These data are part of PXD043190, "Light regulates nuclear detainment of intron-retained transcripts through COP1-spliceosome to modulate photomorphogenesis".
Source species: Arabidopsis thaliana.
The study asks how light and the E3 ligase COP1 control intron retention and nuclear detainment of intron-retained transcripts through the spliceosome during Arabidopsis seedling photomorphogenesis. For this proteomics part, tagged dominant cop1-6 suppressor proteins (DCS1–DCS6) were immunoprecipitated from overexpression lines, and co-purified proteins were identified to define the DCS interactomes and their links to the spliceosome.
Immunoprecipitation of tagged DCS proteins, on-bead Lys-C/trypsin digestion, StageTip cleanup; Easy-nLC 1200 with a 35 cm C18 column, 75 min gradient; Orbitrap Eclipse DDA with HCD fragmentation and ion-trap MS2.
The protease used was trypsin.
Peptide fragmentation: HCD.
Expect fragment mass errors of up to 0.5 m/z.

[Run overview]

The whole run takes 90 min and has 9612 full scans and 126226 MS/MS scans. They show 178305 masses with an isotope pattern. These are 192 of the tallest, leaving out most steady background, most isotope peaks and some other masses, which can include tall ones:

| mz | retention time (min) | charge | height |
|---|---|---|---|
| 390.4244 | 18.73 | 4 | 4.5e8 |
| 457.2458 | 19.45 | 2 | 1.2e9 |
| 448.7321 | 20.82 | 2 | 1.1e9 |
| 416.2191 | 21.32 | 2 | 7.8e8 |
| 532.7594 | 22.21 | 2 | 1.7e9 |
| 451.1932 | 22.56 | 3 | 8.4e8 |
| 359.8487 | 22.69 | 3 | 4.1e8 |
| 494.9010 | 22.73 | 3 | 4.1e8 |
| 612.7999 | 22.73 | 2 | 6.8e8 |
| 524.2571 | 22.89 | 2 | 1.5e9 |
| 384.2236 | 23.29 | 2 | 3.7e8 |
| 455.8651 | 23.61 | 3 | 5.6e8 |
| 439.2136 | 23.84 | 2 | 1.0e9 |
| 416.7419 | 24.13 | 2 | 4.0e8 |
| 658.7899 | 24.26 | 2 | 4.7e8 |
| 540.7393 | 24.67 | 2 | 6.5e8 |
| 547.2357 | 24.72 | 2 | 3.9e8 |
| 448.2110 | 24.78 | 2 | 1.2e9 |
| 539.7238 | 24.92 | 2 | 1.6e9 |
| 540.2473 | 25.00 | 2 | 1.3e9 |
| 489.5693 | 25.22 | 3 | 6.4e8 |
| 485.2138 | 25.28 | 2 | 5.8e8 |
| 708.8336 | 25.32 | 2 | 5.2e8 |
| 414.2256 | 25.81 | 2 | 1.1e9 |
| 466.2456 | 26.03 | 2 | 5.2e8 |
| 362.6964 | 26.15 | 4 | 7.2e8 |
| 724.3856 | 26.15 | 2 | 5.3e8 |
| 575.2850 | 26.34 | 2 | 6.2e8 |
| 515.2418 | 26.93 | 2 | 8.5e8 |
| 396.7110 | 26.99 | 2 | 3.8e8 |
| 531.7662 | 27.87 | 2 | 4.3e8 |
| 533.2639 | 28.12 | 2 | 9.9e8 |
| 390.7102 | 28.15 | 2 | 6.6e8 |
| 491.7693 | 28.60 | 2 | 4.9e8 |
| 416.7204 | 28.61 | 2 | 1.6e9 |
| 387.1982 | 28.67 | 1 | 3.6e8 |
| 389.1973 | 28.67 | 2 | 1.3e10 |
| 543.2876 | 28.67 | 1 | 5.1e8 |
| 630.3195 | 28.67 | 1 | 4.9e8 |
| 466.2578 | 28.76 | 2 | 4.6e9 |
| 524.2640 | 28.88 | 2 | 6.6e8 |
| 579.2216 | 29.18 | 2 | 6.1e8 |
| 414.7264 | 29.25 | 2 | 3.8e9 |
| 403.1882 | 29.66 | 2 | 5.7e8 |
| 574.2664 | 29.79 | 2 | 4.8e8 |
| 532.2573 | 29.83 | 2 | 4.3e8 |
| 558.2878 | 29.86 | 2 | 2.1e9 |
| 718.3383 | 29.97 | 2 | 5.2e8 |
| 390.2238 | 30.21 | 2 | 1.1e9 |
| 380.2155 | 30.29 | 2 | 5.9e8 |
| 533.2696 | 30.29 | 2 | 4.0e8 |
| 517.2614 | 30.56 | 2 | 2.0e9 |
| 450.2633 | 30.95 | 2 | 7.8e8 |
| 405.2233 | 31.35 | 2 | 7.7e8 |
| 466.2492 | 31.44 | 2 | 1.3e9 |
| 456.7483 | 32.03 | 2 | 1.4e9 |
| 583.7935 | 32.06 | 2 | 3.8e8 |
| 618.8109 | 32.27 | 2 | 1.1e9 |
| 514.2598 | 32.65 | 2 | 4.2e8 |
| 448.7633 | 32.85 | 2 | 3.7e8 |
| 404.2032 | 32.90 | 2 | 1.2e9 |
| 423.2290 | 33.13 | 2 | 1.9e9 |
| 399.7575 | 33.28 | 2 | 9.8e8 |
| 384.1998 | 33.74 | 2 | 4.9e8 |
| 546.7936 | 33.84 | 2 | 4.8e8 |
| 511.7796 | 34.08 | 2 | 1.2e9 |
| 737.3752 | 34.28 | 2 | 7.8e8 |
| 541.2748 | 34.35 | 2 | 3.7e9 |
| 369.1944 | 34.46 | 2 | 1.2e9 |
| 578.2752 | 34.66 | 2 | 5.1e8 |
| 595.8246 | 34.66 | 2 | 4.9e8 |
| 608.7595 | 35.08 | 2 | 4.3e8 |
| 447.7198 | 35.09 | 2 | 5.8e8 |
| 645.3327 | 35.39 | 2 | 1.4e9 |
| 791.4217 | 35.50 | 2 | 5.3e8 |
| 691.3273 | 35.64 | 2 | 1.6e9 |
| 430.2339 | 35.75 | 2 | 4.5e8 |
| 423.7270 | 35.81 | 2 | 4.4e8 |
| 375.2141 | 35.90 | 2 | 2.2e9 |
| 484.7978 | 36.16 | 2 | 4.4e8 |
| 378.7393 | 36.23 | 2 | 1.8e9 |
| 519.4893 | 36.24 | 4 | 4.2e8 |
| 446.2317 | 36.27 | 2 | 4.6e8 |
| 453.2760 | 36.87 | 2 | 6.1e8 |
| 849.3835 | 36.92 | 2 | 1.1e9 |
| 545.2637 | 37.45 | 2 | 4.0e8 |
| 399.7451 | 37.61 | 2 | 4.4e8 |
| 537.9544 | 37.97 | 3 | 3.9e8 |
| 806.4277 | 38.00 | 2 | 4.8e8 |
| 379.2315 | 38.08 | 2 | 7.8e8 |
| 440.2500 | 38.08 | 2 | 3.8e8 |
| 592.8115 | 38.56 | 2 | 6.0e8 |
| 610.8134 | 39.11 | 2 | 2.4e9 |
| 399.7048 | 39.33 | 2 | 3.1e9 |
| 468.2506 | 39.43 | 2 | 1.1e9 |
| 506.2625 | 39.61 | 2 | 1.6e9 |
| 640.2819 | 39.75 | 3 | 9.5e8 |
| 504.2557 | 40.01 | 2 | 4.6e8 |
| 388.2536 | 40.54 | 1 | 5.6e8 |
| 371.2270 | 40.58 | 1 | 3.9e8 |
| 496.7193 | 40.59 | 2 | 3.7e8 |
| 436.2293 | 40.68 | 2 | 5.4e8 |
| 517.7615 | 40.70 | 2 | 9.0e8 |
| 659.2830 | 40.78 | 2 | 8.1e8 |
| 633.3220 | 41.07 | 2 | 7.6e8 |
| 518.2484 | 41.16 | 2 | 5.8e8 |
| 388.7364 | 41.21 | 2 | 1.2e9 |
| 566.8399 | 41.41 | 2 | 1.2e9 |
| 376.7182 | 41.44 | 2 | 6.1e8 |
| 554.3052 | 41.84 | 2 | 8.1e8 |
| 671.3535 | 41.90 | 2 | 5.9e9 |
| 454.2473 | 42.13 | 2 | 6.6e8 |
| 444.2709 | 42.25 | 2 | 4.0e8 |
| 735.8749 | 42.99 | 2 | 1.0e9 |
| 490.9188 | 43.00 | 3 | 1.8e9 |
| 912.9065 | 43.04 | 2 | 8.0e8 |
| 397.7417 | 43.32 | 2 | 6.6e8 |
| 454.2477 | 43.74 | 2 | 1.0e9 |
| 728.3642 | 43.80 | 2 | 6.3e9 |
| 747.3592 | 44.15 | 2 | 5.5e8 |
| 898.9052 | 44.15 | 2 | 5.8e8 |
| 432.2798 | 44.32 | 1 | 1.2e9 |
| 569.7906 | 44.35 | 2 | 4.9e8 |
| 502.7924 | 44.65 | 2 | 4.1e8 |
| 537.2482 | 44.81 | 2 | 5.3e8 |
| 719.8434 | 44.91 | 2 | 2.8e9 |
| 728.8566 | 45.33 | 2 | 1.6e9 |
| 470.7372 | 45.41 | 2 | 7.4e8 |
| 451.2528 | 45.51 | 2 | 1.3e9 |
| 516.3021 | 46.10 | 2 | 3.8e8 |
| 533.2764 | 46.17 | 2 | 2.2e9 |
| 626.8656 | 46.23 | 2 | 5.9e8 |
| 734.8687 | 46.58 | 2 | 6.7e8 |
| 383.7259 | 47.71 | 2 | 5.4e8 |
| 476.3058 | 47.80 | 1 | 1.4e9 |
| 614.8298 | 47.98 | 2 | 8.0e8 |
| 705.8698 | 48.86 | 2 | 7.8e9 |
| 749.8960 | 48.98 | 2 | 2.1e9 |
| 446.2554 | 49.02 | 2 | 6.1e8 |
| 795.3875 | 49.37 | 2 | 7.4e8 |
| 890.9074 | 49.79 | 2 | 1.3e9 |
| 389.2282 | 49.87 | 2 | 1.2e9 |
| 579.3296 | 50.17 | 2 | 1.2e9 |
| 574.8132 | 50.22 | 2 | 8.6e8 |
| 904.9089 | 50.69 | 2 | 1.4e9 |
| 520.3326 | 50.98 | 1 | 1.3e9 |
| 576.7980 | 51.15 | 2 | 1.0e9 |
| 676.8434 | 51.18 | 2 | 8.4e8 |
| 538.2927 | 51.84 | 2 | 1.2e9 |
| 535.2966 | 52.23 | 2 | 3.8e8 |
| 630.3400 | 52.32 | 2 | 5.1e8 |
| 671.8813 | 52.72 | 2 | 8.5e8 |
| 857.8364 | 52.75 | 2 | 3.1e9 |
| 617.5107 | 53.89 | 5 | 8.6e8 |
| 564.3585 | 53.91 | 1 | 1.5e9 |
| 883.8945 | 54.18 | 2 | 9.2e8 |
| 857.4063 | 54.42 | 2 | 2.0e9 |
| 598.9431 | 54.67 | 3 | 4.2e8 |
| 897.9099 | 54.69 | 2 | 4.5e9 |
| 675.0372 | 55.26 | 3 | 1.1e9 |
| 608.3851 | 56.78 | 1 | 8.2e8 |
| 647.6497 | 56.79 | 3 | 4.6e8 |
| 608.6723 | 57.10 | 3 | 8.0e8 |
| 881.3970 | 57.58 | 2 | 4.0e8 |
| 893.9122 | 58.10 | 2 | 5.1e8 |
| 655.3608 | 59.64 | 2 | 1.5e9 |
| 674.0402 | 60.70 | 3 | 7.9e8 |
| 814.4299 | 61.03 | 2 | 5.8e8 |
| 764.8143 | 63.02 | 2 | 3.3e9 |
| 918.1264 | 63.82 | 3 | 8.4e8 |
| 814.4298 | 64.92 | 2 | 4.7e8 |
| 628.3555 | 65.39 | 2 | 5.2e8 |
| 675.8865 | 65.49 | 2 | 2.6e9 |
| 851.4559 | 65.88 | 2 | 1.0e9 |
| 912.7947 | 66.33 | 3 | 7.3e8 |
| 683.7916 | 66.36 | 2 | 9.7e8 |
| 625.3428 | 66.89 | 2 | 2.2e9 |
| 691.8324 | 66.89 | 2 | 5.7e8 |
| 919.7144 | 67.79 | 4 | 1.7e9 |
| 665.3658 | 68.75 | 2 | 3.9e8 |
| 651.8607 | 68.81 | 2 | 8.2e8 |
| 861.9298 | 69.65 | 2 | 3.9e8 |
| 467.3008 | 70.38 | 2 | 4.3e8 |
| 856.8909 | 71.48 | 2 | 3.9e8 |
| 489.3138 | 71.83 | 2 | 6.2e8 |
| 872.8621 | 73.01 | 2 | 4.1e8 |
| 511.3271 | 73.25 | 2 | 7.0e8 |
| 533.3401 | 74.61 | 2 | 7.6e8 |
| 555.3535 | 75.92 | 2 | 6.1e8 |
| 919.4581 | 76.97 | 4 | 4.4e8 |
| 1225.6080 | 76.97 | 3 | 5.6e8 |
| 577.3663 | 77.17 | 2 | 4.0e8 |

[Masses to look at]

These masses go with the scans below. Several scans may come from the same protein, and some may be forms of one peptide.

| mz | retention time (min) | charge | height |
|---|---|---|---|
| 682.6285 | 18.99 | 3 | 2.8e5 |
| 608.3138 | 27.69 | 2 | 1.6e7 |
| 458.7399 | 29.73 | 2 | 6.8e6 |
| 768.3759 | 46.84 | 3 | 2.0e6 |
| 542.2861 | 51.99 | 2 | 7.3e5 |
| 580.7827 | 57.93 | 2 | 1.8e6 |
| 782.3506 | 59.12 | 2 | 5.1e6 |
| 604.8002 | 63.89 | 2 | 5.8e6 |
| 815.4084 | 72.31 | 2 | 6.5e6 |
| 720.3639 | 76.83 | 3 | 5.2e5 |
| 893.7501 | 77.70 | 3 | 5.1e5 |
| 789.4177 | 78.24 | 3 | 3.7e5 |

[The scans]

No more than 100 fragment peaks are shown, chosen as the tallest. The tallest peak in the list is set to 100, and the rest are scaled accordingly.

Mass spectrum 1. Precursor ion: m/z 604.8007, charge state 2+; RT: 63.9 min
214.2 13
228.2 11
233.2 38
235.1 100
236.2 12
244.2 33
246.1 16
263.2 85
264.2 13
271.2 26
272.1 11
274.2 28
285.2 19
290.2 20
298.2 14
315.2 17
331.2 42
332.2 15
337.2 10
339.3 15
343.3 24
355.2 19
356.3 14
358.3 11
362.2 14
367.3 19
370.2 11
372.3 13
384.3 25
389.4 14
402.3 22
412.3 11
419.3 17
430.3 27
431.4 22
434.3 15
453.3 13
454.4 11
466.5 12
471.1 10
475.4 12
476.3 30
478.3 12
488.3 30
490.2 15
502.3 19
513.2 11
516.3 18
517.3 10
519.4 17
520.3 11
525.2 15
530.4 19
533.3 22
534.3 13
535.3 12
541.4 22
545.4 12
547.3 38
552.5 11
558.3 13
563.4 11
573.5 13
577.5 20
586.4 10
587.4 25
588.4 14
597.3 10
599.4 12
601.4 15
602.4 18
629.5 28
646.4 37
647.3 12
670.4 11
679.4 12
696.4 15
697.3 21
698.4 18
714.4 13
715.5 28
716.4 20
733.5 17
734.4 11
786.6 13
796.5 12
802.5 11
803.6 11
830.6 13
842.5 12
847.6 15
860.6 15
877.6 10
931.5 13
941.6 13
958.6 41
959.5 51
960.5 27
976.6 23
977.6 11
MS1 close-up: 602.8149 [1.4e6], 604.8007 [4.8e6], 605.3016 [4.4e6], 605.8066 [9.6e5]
Best match: VYVGNLSWGVD
Match confidence: very strong
Runners-up: nothing close
Protein: RNA-binding protein CP29B, chloroplastic (CP29B, Q9ZUU4)
Marked peaks: {"233.2": "y2", "235.1": "a2", "263.2": "b2", "290.2": "y3", "362.2": "b3", "419.3": "b4", "476.3": "y4", "516.3": "b5-NH3", "533.3": "b5", "563.4": "y5", "646.4": "b6", "647.3": "b6 M+1", "715.5": "b7-H2O", "733.5": "b7", "958.6": "b9-H2O", "959.5": "b9-NH3", "960.5": "b9-NH3 M+1", "976.6": "b9", "977.6": "b9 M+1"}

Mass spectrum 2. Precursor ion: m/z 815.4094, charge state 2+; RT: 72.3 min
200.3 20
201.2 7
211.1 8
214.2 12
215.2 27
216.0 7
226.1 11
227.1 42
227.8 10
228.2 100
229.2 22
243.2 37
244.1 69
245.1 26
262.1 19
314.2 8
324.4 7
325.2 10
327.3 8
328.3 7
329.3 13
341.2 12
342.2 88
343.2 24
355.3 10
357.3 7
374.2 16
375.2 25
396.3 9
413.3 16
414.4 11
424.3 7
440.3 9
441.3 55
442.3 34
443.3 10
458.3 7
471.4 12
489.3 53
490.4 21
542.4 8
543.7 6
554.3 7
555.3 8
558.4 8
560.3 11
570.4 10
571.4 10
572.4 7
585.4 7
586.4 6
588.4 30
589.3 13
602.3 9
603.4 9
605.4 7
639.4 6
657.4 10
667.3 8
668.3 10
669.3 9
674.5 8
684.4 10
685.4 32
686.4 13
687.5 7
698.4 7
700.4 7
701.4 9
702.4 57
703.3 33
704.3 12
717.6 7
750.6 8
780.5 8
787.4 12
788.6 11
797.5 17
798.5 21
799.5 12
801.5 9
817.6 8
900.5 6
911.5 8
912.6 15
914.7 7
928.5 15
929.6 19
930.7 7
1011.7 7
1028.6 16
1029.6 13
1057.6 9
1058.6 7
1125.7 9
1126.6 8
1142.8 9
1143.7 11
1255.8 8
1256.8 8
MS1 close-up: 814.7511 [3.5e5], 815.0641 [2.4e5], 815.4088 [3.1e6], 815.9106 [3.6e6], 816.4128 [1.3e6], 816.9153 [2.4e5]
Best match: NLNVPFEDVNILEN
Match confidence: very strong
Runners-up: nothing close
Protein: Monothiol glutaredoxin-S14, chloroplastic (GRXS14, Q84Y95)
Marked peaks: {"211.1": "b2-NH3", "228.2": "b2", "244.1": "y2-H2O", "262.1": "y2", "314.2": "a3", "325.2": "b3-NH3", "342.2": "b3", "357.3": "y3-H2O", "375.2": "y3", "413.3": "a4", "424.3": "b4-NH3", "441.3": "b4", "585.4": "y5-NH3", "602.3": "y5", "657.4": "a6", "667.3": "b6-H2O", "684.4": "y6-NH3", "685.4": "b6", "686.4": "b6 M+1", "701.4": "y6", "911.5": "b8-H2O", "1028.6": "b9", "1029.6": "b9 M+1", "1125.7": "b10-NH3", "1126.6": "b10-NH3 M+1", "1255.8": "b11", "1256.8": "b11 M+1"}

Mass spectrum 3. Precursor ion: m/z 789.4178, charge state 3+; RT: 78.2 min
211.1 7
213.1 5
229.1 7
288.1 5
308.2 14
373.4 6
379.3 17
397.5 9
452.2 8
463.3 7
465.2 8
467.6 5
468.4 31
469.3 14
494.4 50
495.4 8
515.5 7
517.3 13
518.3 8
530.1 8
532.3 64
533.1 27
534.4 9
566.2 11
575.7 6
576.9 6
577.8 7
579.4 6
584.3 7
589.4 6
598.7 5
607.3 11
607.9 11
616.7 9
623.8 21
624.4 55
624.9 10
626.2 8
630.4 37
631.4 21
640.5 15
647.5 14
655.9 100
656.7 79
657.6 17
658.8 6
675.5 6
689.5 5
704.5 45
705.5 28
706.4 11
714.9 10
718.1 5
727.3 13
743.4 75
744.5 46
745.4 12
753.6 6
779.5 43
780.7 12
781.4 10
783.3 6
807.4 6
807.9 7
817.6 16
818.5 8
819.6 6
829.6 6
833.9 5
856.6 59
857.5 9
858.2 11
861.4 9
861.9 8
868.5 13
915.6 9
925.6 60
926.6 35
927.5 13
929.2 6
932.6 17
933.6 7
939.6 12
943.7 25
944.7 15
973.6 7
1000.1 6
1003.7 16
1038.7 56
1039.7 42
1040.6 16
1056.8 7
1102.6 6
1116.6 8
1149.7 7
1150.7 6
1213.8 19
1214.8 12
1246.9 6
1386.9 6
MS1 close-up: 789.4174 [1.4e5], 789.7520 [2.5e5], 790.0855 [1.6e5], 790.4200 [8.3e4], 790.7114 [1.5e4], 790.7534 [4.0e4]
Best match: DYTHLLISIPPLADIGDPM[+15.9949]LR
Match confidence: very strong
Runners-up: nothing close
Protein: At1g19690 (At1g19690, Q147R9)
Marked peaks: {"515.5": "y4-NH3", "517.3": "b4", "532.3": "y4", "607.3": "y11++", "626.2": "b11++", "630.4": "b5", "647.5": "y5", "655.9": "y12++", "704.5": "y6", "718.1": "b13++", "743.4": "b6", "744.5": "b6 M+1", "817.6": "y7", "818.5": "y7 M+1", "856.6": "b7", "857.5": "b7 M+1", "915.6": "y8-NH3 or a8", "925.6": "y17++", "932.6": "y8", "933.6": "y8 M+1", "943.7": "b8", "944.7": "b8 M+1", "1003.7": "y9", "1038.7": "b9-H2O", "1039.7": "b9-H2O M+1", "1056.8": "b9", "1116.6": "y10", "1213.8": "y11", "1214.8": "y11 M+1"}

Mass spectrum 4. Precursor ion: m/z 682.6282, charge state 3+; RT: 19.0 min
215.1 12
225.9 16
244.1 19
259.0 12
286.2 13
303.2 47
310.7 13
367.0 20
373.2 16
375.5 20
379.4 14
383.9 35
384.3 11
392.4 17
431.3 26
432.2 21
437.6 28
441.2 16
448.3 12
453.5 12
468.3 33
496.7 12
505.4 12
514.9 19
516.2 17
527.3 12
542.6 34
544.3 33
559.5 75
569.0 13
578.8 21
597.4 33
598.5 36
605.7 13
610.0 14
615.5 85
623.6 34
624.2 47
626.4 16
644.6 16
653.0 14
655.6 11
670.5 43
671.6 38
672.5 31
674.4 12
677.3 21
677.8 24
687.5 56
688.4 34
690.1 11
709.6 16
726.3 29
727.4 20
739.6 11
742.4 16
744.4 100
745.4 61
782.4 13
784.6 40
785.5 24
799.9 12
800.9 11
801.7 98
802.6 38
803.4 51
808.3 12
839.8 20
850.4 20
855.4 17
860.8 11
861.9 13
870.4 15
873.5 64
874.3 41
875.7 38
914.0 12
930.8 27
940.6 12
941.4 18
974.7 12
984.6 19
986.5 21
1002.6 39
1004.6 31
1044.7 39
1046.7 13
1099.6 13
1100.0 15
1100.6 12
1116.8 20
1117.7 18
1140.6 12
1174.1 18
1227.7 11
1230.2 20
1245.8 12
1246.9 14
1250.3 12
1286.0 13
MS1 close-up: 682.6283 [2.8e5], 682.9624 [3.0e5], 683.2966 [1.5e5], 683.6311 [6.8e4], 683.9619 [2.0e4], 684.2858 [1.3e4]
Best match: EREEAEEENENQQQQR
Match confidence: very strong
Runners-up: nothing close
Protein: BEL1-like homeodomain protein 4 (BLH4, Q94KL5)
Marked peaks: {"286.2": "b2", "303.2": "y2", "431.3": "y3", "437.6": "b7++", "544.3": "b4", "559.5": "y4", "597.4": "b5-H2O", "615.5": "b5", "623.6": "b10++", "687.5": "y5", "744.4": "b6 or b12++", "801.7": "y6", "802.6": "y6 M+1", "855.4": "b7-H2O", "873.5": "b7", "874.3": "b7 M+1", "930.8": "y7", "1002.6": "b8", "1044.7": "y8", "1116.8": "b9", "1245.8": "b10"}

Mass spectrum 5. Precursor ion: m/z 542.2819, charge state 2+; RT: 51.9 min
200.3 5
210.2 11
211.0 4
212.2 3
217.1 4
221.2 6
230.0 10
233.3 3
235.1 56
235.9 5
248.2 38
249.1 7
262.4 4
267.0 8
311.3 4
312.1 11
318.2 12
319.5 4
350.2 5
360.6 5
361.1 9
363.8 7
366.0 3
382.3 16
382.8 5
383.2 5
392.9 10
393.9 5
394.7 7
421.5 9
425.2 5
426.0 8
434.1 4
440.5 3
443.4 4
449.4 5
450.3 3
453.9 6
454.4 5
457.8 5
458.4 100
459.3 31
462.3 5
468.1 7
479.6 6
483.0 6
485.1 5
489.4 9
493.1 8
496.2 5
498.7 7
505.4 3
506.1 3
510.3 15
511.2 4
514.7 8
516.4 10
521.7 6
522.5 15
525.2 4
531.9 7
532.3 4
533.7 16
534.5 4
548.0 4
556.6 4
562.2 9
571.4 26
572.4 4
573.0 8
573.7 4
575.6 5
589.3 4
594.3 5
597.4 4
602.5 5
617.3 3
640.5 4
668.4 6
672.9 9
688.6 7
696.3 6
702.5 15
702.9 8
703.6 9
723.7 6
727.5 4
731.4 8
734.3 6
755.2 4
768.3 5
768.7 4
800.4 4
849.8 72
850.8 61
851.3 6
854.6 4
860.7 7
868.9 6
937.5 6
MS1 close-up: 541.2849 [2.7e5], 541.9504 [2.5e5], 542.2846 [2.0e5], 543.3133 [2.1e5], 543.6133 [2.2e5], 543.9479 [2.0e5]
Best match: SM[+15.9949]FMIPITK
Match confidence: very strong
Runners-up: nothing close
Protein: Alpha-dioxygenase 1 (DOX1, Q9SGH6)
Marked peaks: {"217.1": "b2-H2O", "235.1": "b2", "248.2": "y2", "361.1": "y3", "382.3": "b3", "458.4": "y4", "459.3": "y4 M+1", "571.4": "y5", "572.4": "y5 M+1", "702.5": "y6", "937.5": "b8"}

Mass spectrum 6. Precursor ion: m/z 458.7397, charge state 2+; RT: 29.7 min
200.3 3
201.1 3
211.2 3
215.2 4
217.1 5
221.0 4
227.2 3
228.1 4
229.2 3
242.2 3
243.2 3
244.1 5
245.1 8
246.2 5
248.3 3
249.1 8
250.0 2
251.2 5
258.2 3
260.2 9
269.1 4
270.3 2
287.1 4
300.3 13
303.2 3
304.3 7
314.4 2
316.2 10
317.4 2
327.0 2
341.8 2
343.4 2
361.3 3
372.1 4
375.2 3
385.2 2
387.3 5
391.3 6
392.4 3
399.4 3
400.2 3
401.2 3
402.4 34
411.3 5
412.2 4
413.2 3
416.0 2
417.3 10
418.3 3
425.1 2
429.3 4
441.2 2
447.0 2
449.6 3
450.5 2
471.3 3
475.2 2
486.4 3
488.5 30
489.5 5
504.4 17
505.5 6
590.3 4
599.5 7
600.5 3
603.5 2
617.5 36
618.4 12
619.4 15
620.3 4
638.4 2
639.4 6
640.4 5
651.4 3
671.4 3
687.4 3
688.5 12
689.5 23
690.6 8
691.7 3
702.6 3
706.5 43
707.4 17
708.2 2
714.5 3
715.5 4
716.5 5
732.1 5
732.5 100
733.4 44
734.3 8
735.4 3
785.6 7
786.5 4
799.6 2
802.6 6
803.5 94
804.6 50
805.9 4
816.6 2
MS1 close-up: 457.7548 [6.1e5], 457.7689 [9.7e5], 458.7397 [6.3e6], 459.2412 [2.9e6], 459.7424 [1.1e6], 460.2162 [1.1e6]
Best match: LADEALER
Match confidence: very strong
Runners-up: nothing close
Protein: Uncharacterized aarF domain-containing protein kinase At1g71810, chloroplastic (At1g71810, Q94BU1)
Marked peaks: {"245.1": "y4++", "300.3": "b3", "304.3": "y2", "402.4": "y7++", "411.3": "b4-H2O", "417.3": "y3", "418.3": "y3 M+1", "429.3": "b4", "488.5": "y4", "489.5": "y4 M+1", "599.5": "y5-H2O", "617.5": "y5", "618.4": "y5 M+1", "732.5": "y6", "733.4": "y6 M+1", "803.5": "y7", "804.6": "y7 M+1"}

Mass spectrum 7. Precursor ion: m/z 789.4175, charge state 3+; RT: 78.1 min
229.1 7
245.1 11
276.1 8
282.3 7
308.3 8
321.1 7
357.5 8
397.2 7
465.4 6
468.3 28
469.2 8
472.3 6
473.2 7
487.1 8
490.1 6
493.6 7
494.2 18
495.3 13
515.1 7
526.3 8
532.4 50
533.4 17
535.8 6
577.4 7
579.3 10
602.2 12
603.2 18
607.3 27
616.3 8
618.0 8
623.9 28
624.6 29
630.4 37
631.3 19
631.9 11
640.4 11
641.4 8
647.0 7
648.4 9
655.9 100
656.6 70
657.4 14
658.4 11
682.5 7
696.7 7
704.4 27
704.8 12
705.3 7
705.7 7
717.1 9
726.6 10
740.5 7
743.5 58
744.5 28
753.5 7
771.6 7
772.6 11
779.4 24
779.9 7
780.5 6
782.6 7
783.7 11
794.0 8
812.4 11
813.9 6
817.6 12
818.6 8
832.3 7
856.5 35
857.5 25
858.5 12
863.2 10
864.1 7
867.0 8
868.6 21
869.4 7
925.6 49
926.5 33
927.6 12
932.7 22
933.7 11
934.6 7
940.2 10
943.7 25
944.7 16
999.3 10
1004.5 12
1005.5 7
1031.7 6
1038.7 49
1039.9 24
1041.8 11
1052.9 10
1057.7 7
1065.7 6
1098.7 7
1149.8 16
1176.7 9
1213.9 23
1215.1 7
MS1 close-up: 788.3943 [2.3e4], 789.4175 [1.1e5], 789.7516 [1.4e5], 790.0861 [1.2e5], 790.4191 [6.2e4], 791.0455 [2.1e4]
The same precursor as scan 3 and at about the same time. Recurring here: scan 3's y4, y6, y7, y8, y11, y11++, y12++ and y17++.
Best match: DYTHLLISIPPLADIGDPM[+15.9949]LR
Match confidence: very strong
Runners-up: nothing close
Protein: At1g19690 (At1g19690, Q147R9)
Marked peaks: {"472.3": "b8++", "532.4": "y4", "533.4": "y4 M+1", "577.4": "b10++", "607.3": "y11++", "630.4": "b5", "631.3": "b5 M+1", "655.9": "y12++", "682.5": "b12++", "704.4": "y6", "743.5": "b6", "744.5": "b6 M+1", "783.7": "prec-H2O+++", "812.4": "y15++", "817.6": "y7", "818.6": "y7 M+1", "832.3": "b15++", "856.5": "b7", "925.6": "y17++", "932.7": "y8", "933.7": "y8 M+1", "943.7": "b8", "944.7": "b8 M+1", "1038.7": "b9-H2O", "1039.9": "b9-H2O M+1", "1213.9": "y11"}

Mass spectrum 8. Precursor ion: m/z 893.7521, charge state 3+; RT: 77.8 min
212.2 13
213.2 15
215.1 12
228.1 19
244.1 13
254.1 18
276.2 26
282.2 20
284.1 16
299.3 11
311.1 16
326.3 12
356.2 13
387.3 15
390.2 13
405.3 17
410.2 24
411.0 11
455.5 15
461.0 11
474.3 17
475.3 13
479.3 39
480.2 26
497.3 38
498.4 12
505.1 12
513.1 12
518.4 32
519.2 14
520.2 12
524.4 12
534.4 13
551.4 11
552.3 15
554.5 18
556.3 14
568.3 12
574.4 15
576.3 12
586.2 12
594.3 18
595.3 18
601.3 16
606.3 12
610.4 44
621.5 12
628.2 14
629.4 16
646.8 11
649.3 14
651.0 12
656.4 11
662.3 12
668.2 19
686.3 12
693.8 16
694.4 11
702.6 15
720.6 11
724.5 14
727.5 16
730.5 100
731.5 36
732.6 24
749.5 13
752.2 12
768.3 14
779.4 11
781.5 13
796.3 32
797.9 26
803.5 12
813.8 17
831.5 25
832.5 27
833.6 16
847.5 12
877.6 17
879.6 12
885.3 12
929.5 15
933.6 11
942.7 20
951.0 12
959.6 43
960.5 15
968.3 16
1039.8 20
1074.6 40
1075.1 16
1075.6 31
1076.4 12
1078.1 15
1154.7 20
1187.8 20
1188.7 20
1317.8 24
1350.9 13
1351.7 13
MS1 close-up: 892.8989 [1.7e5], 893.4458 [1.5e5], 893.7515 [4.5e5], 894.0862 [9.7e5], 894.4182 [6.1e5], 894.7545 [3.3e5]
Best match: [-17.0265]-QAVQSMVQQAM[+15.9949]QYIDQTPDIETR
Match confidence: very strong
Runners-up: nothing close
Protein: 26S proteasome non-ATPase regulatory subunit 12 homolog A (RPN5A, Q9FIB6)
Marked peaks: {"276.2": "y2", "282.2": "b3", "405.3": "y3", "410.2": "b4", "479.3": "b5-H2O", "497.3": "b5", "498.4": "b5 M+1", "518.4": "y4", "519.2": "y4 M+1", "601.3": "b11++", "610.4": "b6-H2O", "727.5": "b7", "730.5": "y6", "731.5": "y6 M+1", "803.5": "b14++", "831.5": "y7", "959.6": "y8", "960.5": "y8 M+1", "1074.6": "y9", "1187.8": "y10"}

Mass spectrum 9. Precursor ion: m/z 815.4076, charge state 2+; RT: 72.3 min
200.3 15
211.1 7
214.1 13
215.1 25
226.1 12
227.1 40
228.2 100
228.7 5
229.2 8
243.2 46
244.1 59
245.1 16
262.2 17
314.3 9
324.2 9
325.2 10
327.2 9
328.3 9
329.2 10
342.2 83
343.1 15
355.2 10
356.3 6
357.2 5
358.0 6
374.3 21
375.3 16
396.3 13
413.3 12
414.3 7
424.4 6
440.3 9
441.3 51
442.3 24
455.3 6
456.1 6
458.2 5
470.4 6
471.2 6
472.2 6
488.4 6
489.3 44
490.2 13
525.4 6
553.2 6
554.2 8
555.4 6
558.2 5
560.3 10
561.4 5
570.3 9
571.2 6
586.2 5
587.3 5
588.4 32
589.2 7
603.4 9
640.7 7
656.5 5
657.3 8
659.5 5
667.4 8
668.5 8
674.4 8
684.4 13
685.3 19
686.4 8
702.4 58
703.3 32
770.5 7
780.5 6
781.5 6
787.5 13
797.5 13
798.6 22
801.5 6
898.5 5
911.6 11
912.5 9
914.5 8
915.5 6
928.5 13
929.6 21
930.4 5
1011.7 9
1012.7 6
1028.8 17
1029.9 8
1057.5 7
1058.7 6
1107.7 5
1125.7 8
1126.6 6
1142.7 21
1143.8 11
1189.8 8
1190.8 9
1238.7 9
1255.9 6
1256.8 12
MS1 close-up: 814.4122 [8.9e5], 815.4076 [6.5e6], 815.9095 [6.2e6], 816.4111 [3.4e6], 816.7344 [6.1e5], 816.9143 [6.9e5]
The same precursor as scan 2 and at about the same time. Recurring here: scan 2's b2, b3, b4, b6, b11 and y2.
Best match: NLNVPFEDVNILEN
Match confidence: very strong
Runners-up: nothing close
Protein: Monothiol glutaredoxin-S14, chloroplastic (GRXS14, Q84Y95)
Marked peaks: {"200.3": "a2", "211.1": "b2-NH3", "228.2": "b2", "244.1": "y2-H2O", "262.2": "y2", "314.3": "a3", "324.2": "b3-H2O", "325.2": "b3-NH3", "342.2": "b3", "413.3": "a4", "424.4": "b4-NH3", "441.3": "b4", "470.4": "y4-H2O", "488.4": "y4", "657.3": "a6", "667.4": "b6-H2O", "668.5": "b6-NH3", "684.4": "y6-NH3", "685.3": "b6", "686.4": "b6 M+1", "797.5": "b7-NH3", "911.6": "b8-H2O", "928.5": "y8-NH3", "929.6": "b8", "1125.7": "b10-NH3", "1126.6": "b10-NH3 M+1", "1142.7": "b10", "1143.8": "b10 M+1", "1238.7": "b11-NH3", "1255.9": "b11"}

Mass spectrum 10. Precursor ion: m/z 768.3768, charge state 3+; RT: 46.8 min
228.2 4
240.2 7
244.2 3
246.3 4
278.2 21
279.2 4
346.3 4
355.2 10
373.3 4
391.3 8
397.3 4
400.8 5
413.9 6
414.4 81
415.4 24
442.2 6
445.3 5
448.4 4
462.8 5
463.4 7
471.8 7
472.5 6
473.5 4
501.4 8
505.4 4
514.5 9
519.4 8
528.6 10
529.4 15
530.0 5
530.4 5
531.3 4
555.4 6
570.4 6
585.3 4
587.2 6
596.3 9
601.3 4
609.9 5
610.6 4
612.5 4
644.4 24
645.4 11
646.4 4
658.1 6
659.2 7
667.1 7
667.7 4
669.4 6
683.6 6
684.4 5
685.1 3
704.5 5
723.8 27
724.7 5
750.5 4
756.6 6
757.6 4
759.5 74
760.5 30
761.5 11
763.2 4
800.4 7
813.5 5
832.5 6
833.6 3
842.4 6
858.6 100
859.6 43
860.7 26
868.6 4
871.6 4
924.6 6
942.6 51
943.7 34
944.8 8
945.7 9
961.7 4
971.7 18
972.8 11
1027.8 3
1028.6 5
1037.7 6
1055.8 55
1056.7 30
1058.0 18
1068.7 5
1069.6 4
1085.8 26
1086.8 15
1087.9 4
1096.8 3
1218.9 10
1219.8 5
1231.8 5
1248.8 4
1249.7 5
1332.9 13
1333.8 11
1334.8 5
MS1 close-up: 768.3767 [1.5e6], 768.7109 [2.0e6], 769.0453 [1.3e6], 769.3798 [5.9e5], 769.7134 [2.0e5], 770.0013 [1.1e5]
Best match: AATEKPASGEIYNIVDDDPAAR
Match confidence: very strong
Runners-up: nothing close
Protein: At1g19690 (At1g19690, Q147R9)
Marked peaks: {"246.3": "y2", "373.3": "b4", "414.4": "y4", "415.4": "y4 M+1", "501.4": "b5", "519.4": "b11-H2O++", "528.6": "b11++", "529.4": "y5", "609.9": "b12++", "644.4": "y6", "645.4": "y6 M+1", "667.1": "b13++", "669.4": "b7", "723.8": "b14++", "756.6": "b8", "759.5": "y7", "760.5": "y7 M+1", "813.5": "b9", "858.6": "y8", "859.6": "y8 M+1", "924.6": "b10-H2O", "942.6": "b10", "943.7": "b10 M+1", "945.7": "b18++", "971.7": "y9", "972.8": "y9 M+1", "1037.7": "b11-H2O", "1055.8": "b11", "1056.7": "b11 M+1", "1068.7": "y10-NH3", "1069.6": "y10-NH3 M+1", "1085.8": "y10", "1086.8": "y10 M+1", "1218.9": "b12", "1219.8": "b12 M+1", "1248.8": "y11", "1332.9": "b13", "1333.8": "b13 M+1"}

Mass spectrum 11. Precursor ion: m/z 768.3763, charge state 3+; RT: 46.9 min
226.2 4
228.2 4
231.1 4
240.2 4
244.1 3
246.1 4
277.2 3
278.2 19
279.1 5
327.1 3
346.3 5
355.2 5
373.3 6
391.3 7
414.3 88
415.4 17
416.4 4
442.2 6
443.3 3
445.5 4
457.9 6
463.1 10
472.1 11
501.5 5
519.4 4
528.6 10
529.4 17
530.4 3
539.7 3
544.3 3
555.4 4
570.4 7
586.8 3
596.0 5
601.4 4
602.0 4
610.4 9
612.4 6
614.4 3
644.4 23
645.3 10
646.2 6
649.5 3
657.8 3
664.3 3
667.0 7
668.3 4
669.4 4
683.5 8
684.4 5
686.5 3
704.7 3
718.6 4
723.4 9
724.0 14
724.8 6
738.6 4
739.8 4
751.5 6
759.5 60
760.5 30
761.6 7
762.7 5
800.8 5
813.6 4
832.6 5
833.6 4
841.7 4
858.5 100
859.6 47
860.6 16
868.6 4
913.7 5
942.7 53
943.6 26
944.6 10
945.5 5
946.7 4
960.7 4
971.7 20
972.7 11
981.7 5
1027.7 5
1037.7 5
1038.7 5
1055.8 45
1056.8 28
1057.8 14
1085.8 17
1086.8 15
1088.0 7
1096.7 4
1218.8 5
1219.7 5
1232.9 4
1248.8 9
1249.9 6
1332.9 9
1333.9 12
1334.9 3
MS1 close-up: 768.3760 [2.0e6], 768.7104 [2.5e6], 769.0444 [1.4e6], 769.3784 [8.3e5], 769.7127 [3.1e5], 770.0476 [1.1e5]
The same precursor as scan 10 and at about the same time. The peaks in common include scan 10's y4, y5, y6, y7, y8, y9, y10 and y11.
Best match: AATEKPASGEIYNIVDDDPAAR
Match confidence: very strong
Runners-up: nothing close
Protein: At1g19690 (At1g19690, Q147R9)
Marked peaks: {"373.3": "b4", "414.3": "y4", "415.4": "y4 M+1", "472.1": "b10++", "501.5": "b5", "528.6": "b11++", "529.4": "y5", "530.4": "y5 M+1", "644.4": "y6", "645.3": "y6 M+1", "667.0": "b13++", "669.4": "b7", "723.4": "b14++", "759.5": "y7", "760.5": "y7 M+1", "813.6": "b9", "858.5": "y8", "859.6": "y8 M+1", "942.7": "b10", "943.6": "b10 M+1", "971.7": "y9", "972.7": "y9 M+1", "1055.8": "b11", "1056.8": "b11 M+1", "1085.8": "y10", "1086.8": "y10 M+1", "1218.8": "b12", "1248.8": "y11", "1249.9": "y11 M+1", "1332.9": "b13"}

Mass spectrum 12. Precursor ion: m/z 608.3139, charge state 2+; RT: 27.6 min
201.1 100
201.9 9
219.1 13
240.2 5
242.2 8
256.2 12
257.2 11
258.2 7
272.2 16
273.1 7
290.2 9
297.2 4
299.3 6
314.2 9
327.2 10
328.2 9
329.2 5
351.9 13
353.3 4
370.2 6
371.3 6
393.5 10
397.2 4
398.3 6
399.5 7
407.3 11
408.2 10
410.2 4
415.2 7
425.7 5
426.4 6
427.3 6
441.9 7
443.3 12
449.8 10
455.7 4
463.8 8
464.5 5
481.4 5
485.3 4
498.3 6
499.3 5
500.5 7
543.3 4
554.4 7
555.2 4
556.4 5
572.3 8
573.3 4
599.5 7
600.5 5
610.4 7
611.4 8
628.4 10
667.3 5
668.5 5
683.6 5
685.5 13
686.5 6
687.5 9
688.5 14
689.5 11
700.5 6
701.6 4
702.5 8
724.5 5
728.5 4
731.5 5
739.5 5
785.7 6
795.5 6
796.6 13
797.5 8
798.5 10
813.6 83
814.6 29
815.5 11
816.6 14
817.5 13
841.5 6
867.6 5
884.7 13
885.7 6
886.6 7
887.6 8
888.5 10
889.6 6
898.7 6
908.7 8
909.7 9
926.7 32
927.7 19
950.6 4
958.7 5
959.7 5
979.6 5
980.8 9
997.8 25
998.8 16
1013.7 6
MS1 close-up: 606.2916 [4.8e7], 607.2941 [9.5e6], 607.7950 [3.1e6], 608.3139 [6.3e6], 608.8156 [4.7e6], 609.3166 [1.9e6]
Best match: IKEEQGQIAEA
Match confidence: very strong
Runners-up: nothing close
Protein: 26S proteasome non-ATPase regulatory subunit 12 homolog A (RPN5A, Q9FIB6)
Marked peaks: {"201.1": "y2-H2O", "219.1": "y2", "242.2": "b2", "290.2": "y3", "353.3": "b3-H2O", "371.3": "b3", "500.5": "b4", "610.4": "b5-H2O", "611.4": "b5-NH3", "628.4": "b5", "685.5": "b6", "686.5": "b6 M+1", "795.5": "b7-H2O", "796.6": "b7-NH3", "797.5": "b7-NH3 M+1", "813.6": "b7", "814.6": "b7 M+1", "908.7": "b8-H2O", "909.7": "b8-NH3", "926.7": "b8", "927.7": "b8 M+1", "979.6": "b9-H2O", "997.8": "b9", "998.8": "b9 M+1"}

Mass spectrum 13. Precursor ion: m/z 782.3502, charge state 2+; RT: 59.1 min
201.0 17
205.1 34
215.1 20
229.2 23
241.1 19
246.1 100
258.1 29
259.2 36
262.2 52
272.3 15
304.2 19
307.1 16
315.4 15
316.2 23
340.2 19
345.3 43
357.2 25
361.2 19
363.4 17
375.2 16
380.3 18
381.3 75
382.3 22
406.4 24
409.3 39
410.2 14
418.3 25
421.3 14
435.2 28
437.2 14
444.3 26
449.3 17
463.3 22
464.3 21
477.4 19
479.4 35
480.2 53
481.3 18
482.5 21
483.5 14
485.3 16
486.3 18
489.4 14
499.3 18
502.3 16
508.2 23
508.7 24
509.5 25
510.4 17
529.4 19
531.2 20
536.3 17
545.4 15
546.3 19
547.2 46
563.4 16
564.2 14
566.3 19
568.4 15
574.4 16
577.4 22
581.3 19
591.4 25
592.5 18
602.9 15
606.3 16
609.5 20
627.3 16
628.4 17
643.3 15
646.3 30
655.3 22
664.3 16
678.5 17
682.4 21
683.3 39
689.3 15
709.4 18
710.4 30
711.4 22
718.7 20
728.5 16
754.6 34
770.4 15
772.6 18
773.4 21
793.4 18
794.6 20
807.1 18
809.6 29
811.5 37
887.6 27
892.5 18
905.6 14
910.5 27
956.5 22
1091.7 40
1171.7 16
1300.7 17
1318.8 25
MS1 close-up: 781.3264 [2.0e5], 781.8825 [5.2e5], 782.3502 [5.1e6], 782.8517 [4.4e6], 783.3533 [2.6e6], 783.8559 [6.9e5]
Best match: GFGFVTYDSSQEVQ
Match confidence: very strong
Runners-up: nothing close
Protein: RNA-binding protein CP29B, chloroplastic (CP29B, Q9ZUU4)
Marked peaks: {"205.1": "b2", "229.2": "y2-NH3", "246.1": "y2", "262.2": "b3", "357.2": "y3-H2O", "375.2": "y3", "381.3": "a4", "409.3": "b4", "410.2": "b4 M+1", "485.3": "y4-H2O", "486.3": "y4-NH3", "508.2": "b5", "581.3": "a6", "591.4": "b6-H2O", "609.5": "b6", "754.6": "b7-H2O", "772.6": "b7", "773.4": "prec-H2O++", "887.6": "b8", "956.5": "b9-H2O", "1300.7": "b12-H2O", "1318.8": "b12"}

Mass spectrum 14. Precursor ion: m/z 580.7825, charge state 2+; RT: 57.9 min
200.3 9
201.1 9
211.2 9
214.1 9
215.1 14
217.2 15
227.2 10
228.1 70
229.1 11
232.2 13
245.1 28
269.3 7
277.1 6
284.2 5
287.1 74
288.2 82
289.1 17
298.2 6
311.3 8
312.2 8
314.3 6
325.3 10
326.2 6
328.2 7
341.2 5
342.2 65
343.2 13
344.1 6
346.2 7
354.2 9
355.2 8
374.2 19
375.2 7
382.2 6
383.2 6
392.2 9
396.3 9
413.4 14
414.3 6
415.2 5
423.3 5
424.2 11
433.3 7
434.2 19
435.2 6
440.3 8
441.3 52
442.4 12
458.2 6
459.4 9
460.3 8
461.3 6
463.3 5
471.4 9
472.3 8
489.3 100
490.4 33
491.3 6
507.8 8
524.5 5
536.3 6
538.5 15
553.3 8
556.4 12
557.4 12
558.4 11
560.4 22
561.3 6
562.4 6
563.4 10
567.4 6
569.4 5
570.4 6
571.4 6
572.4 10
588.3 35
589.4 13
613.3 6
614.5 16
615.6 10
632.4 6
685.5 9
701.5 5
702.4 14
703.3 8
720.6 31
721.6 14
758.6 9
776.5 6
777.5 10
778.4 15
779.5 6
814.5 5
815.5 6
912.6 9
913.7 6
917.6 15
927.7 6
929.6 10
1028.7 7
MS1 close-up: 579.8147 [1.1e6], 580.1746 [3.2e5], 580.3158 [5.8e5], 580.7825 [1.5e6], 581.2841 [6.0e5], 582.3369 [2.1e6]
Compared with scan 9, the neutral mass is about 469.25 Da lighter. The peaks in common include that scan's b2, b3, b4, b6 and b8.
Best match: NLNVPFEDVN
Match confidence: very strong
Runners-up: nothing close
Protein: Monothiol glutaredoxin-S14, chloroplastic (GRXS14, Q84Y95)
Marked peaks: {"200.3": "a2", "211.2": "b2-NH3", "214.1": "y2-H2O", "215.1": "y2-NH3", "228.1": "b2", "232.2": "y2", "314.3": "a3", "325.3": "b3-NH3", "342.2": "b3", "413.4": "a4", "423.3": "b4-H2O", "424.2": "b4-NH3", "441.3": "b4", "442.4": "b4 M+1", "685.5": "b6", "702.4": "y6-H2O", "720.6": "y6", "721.6": "y6 M+1", "814.5": "b7", "929.6": "b8"}

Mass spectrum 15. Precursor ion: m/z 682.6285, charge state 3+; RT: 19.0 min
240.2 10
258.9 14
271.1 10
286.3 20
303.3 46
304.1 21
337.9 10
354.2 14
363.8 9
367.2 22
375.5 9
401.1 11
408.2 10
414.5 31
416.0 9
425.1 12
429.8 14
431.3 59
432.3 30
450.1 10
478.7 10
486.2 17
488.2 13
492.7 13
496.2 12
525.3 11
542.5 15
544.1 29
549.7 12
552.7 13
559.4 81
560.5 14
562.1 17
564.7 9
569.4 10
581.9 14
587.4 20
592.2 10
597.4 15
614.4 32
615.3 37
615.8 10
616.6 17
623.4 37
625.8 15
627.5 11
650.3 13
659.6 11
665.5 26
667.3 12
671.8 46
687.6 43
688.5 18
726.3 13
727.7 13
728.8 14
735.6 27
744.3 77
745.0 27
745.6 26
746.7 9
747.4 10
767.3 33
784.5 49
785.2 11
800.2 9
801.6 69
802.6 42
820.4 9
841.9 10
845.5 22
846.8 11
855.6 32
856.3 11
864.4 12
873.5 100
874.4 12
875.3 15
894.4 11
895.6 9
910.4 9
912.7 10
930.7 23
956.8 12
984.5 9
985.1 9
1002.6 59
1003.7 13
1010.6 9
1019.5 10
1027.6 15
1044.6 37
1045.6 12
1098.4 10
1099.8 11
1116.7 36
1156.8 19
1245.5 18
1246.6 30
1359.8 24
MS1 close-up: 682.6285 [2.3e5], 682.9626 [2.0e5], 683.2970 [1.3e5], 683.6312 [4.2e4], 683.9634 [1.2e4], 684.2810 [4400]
The same precursor as scan 4 and at about the same time. The peaks in common include that scan's b10++, y2, y3, y4, y5, y6, y7 and y8.
Best match: EREEAEEENENQQQQR
Match confidence: very strong
Runners-up: nothing close
Protein: BEL1-like homeodomain protein 4 (BLH4, Q94KL5)
Marked peaks: {"286.3": "b2", "303.3": "y2", "431.3": "y3", "559.4": "y4", "560.5": "y4 M+1", "587.4": "y9++ or a5", "597.4": "b5-H2O", "614.4": "b10-H2O++", "615.3": "b5", "623.4": "b10++", "687.6": "y5", "688.5": "y5 M+1", "726.3": "b6-H2O", "744.3": "b6 or b12++", "801.6": "y6", "802.6": "y6 M+1", "873.5": "b7", "874.4": "b7 M+1", "930.7": "y7", "1002.6": "b8", "1003.7": "b8 M+1", "1044.6": "y8", "1045.6": "y8 M+1", "1116.7": "b9", "1245.5": "b10"}

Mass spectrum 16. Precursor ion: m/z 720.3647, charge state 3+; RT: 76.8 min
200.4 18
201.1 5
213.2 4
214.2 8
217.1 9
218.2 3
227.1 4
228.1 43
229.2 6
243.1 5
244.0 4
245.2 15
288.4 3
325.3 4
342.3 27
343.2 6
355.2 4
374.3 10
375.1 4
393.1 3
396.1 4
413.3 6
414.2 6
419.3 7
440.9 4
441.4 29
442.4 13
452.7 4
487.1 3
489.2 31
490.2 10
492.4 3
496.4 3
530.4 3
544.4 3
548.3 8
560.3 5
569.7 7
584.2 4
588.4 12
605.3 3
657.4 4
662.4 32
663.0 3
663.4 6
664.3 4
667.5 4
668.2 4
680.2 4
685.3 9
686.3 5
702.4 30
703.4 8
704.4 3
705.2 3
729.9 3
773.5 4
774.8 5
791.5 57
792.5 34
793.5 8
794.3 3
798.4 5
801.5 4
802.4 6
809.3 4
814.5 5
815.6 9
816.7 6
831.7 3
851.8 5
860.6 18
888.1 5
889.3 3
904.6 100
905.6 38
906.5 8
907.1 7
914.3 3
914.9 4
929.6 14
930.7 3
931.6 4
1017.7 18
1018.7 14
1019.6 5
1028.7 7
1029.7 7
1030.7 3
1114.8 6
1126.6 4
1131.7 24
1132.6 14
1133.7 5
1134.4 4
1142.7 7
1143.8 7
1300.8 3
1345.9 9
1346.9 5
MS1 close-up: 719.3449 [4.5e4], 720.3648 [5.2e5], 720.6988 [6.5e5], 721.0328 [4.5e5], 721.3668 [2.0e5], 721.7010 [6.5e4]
Against scan 2, the neutral mass is about 529.27 Da heavier. The peaks in common include that scan's b2, b3, b4 and b9. Moved by the same mass: that scan's y2 to 791.5 (y6 here), y3 to 904.6 (y7 here), y5 to 1131.7 (y9 here).
Best match: NLNVPFEDVNILENEMLR
Match confidence: very strong
Runners-up: nothing close
Protein: Monothiol glutaredoxin-S14, chloroplastic (GRXS14, Q84Y95)
Marked peaks: {"200.4": "a2", "228.1": "b2", "288.4": "y2", "325.3": "b3-NH3", "342.3": "b3", "419.3": "y3", "441.4": "b4", "530.4": "y4-H2O", "662.4": "y5", "667.5": "b6-H2O", "685.3": "b12++ or b6", "773.5": "y6-H2O", "791.5": "y6", "792.5": "y6 M+1", "814.5": "b7", "904.6": "y7", "905.6": "y7 M+1", "929.6": "b8", "930.7": "b8 M+1", "1017.7": "y8", "1018.7": "y8 M+1", "1028.7": "b9", "1131.7": "y9", "1132.6": "y9 M+1", "1142.7": "b10", "1345.9": "y11", "1346.9": "y11 M+1"}

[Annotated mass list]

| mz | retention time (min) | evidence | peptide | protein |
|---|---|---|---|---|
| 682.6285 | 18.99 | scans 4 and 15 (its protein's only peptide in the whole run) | EREEAEEENENQQQQR | BLH4 (rests on one peptide) |
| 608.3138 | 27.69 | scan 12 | IKEEQGQIAEA | RPN5A |
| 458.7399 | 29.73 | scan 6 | LADEALER | At1g71810 |
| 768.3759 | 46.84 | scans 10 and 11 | AATEKPASGEIYNIVDDDPAAR | At1g19690 (Q147R9) |
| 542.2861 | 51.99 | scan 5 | SM[+15.9949]FMIPITK | DOX1 |
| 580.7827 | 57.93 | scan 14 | NLNVPFEDVN | GRXS14 |
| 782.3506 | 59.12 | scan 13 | GFGFVTYDSSQEVQ | CP29B |
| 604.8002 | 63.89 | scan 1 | VYVGNLSWGVD | CP29B |
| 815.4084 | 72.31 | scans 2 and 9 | NLNVPFEDVNILEN | GRXS14 |
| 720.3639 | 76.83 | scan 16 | NLNVPFEDVNILENEMLR | GRXS14 |
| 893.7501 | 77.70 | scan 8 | [-17.0265]-QAVQSMVQQAM[+15.9949]QYIDQTPDIETR | RPN5A |
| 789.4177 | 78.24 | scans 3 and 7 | DYTHLLISIPPLADIGDPM[+15.9949]LR | At1g19690 (Q147R9) |

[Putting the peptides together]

- Scans 1 and 13: 2 peptides of RNA-binding protein CP29B, chloroplastic (CP29B, Q9ZUU4). These scans cover residues 206-216 and 246-259 of its 289 residues.
- Scans 2, 9, 14 and 16: 3 peptides of Monothiol glutaredoxin-S14, chloroplastic (GRXS14, Q84Y95). These scans cover residues 109-126 of its 173 residues.
- Scans 3, 7, 10 and 11: 2 peptides of At1g19690 (At1g19690, Q147R9). These scans cover residues 116-136 and 256-277 of its 352 residues.
- Scans 8 and 12: 2 peptides of 26S proteasome non-ATPase regulatory subunit 12 homolog A (RPN5A, Q9FIB6). These scans cover residues 66-88 and 119-129 of its 442 residues.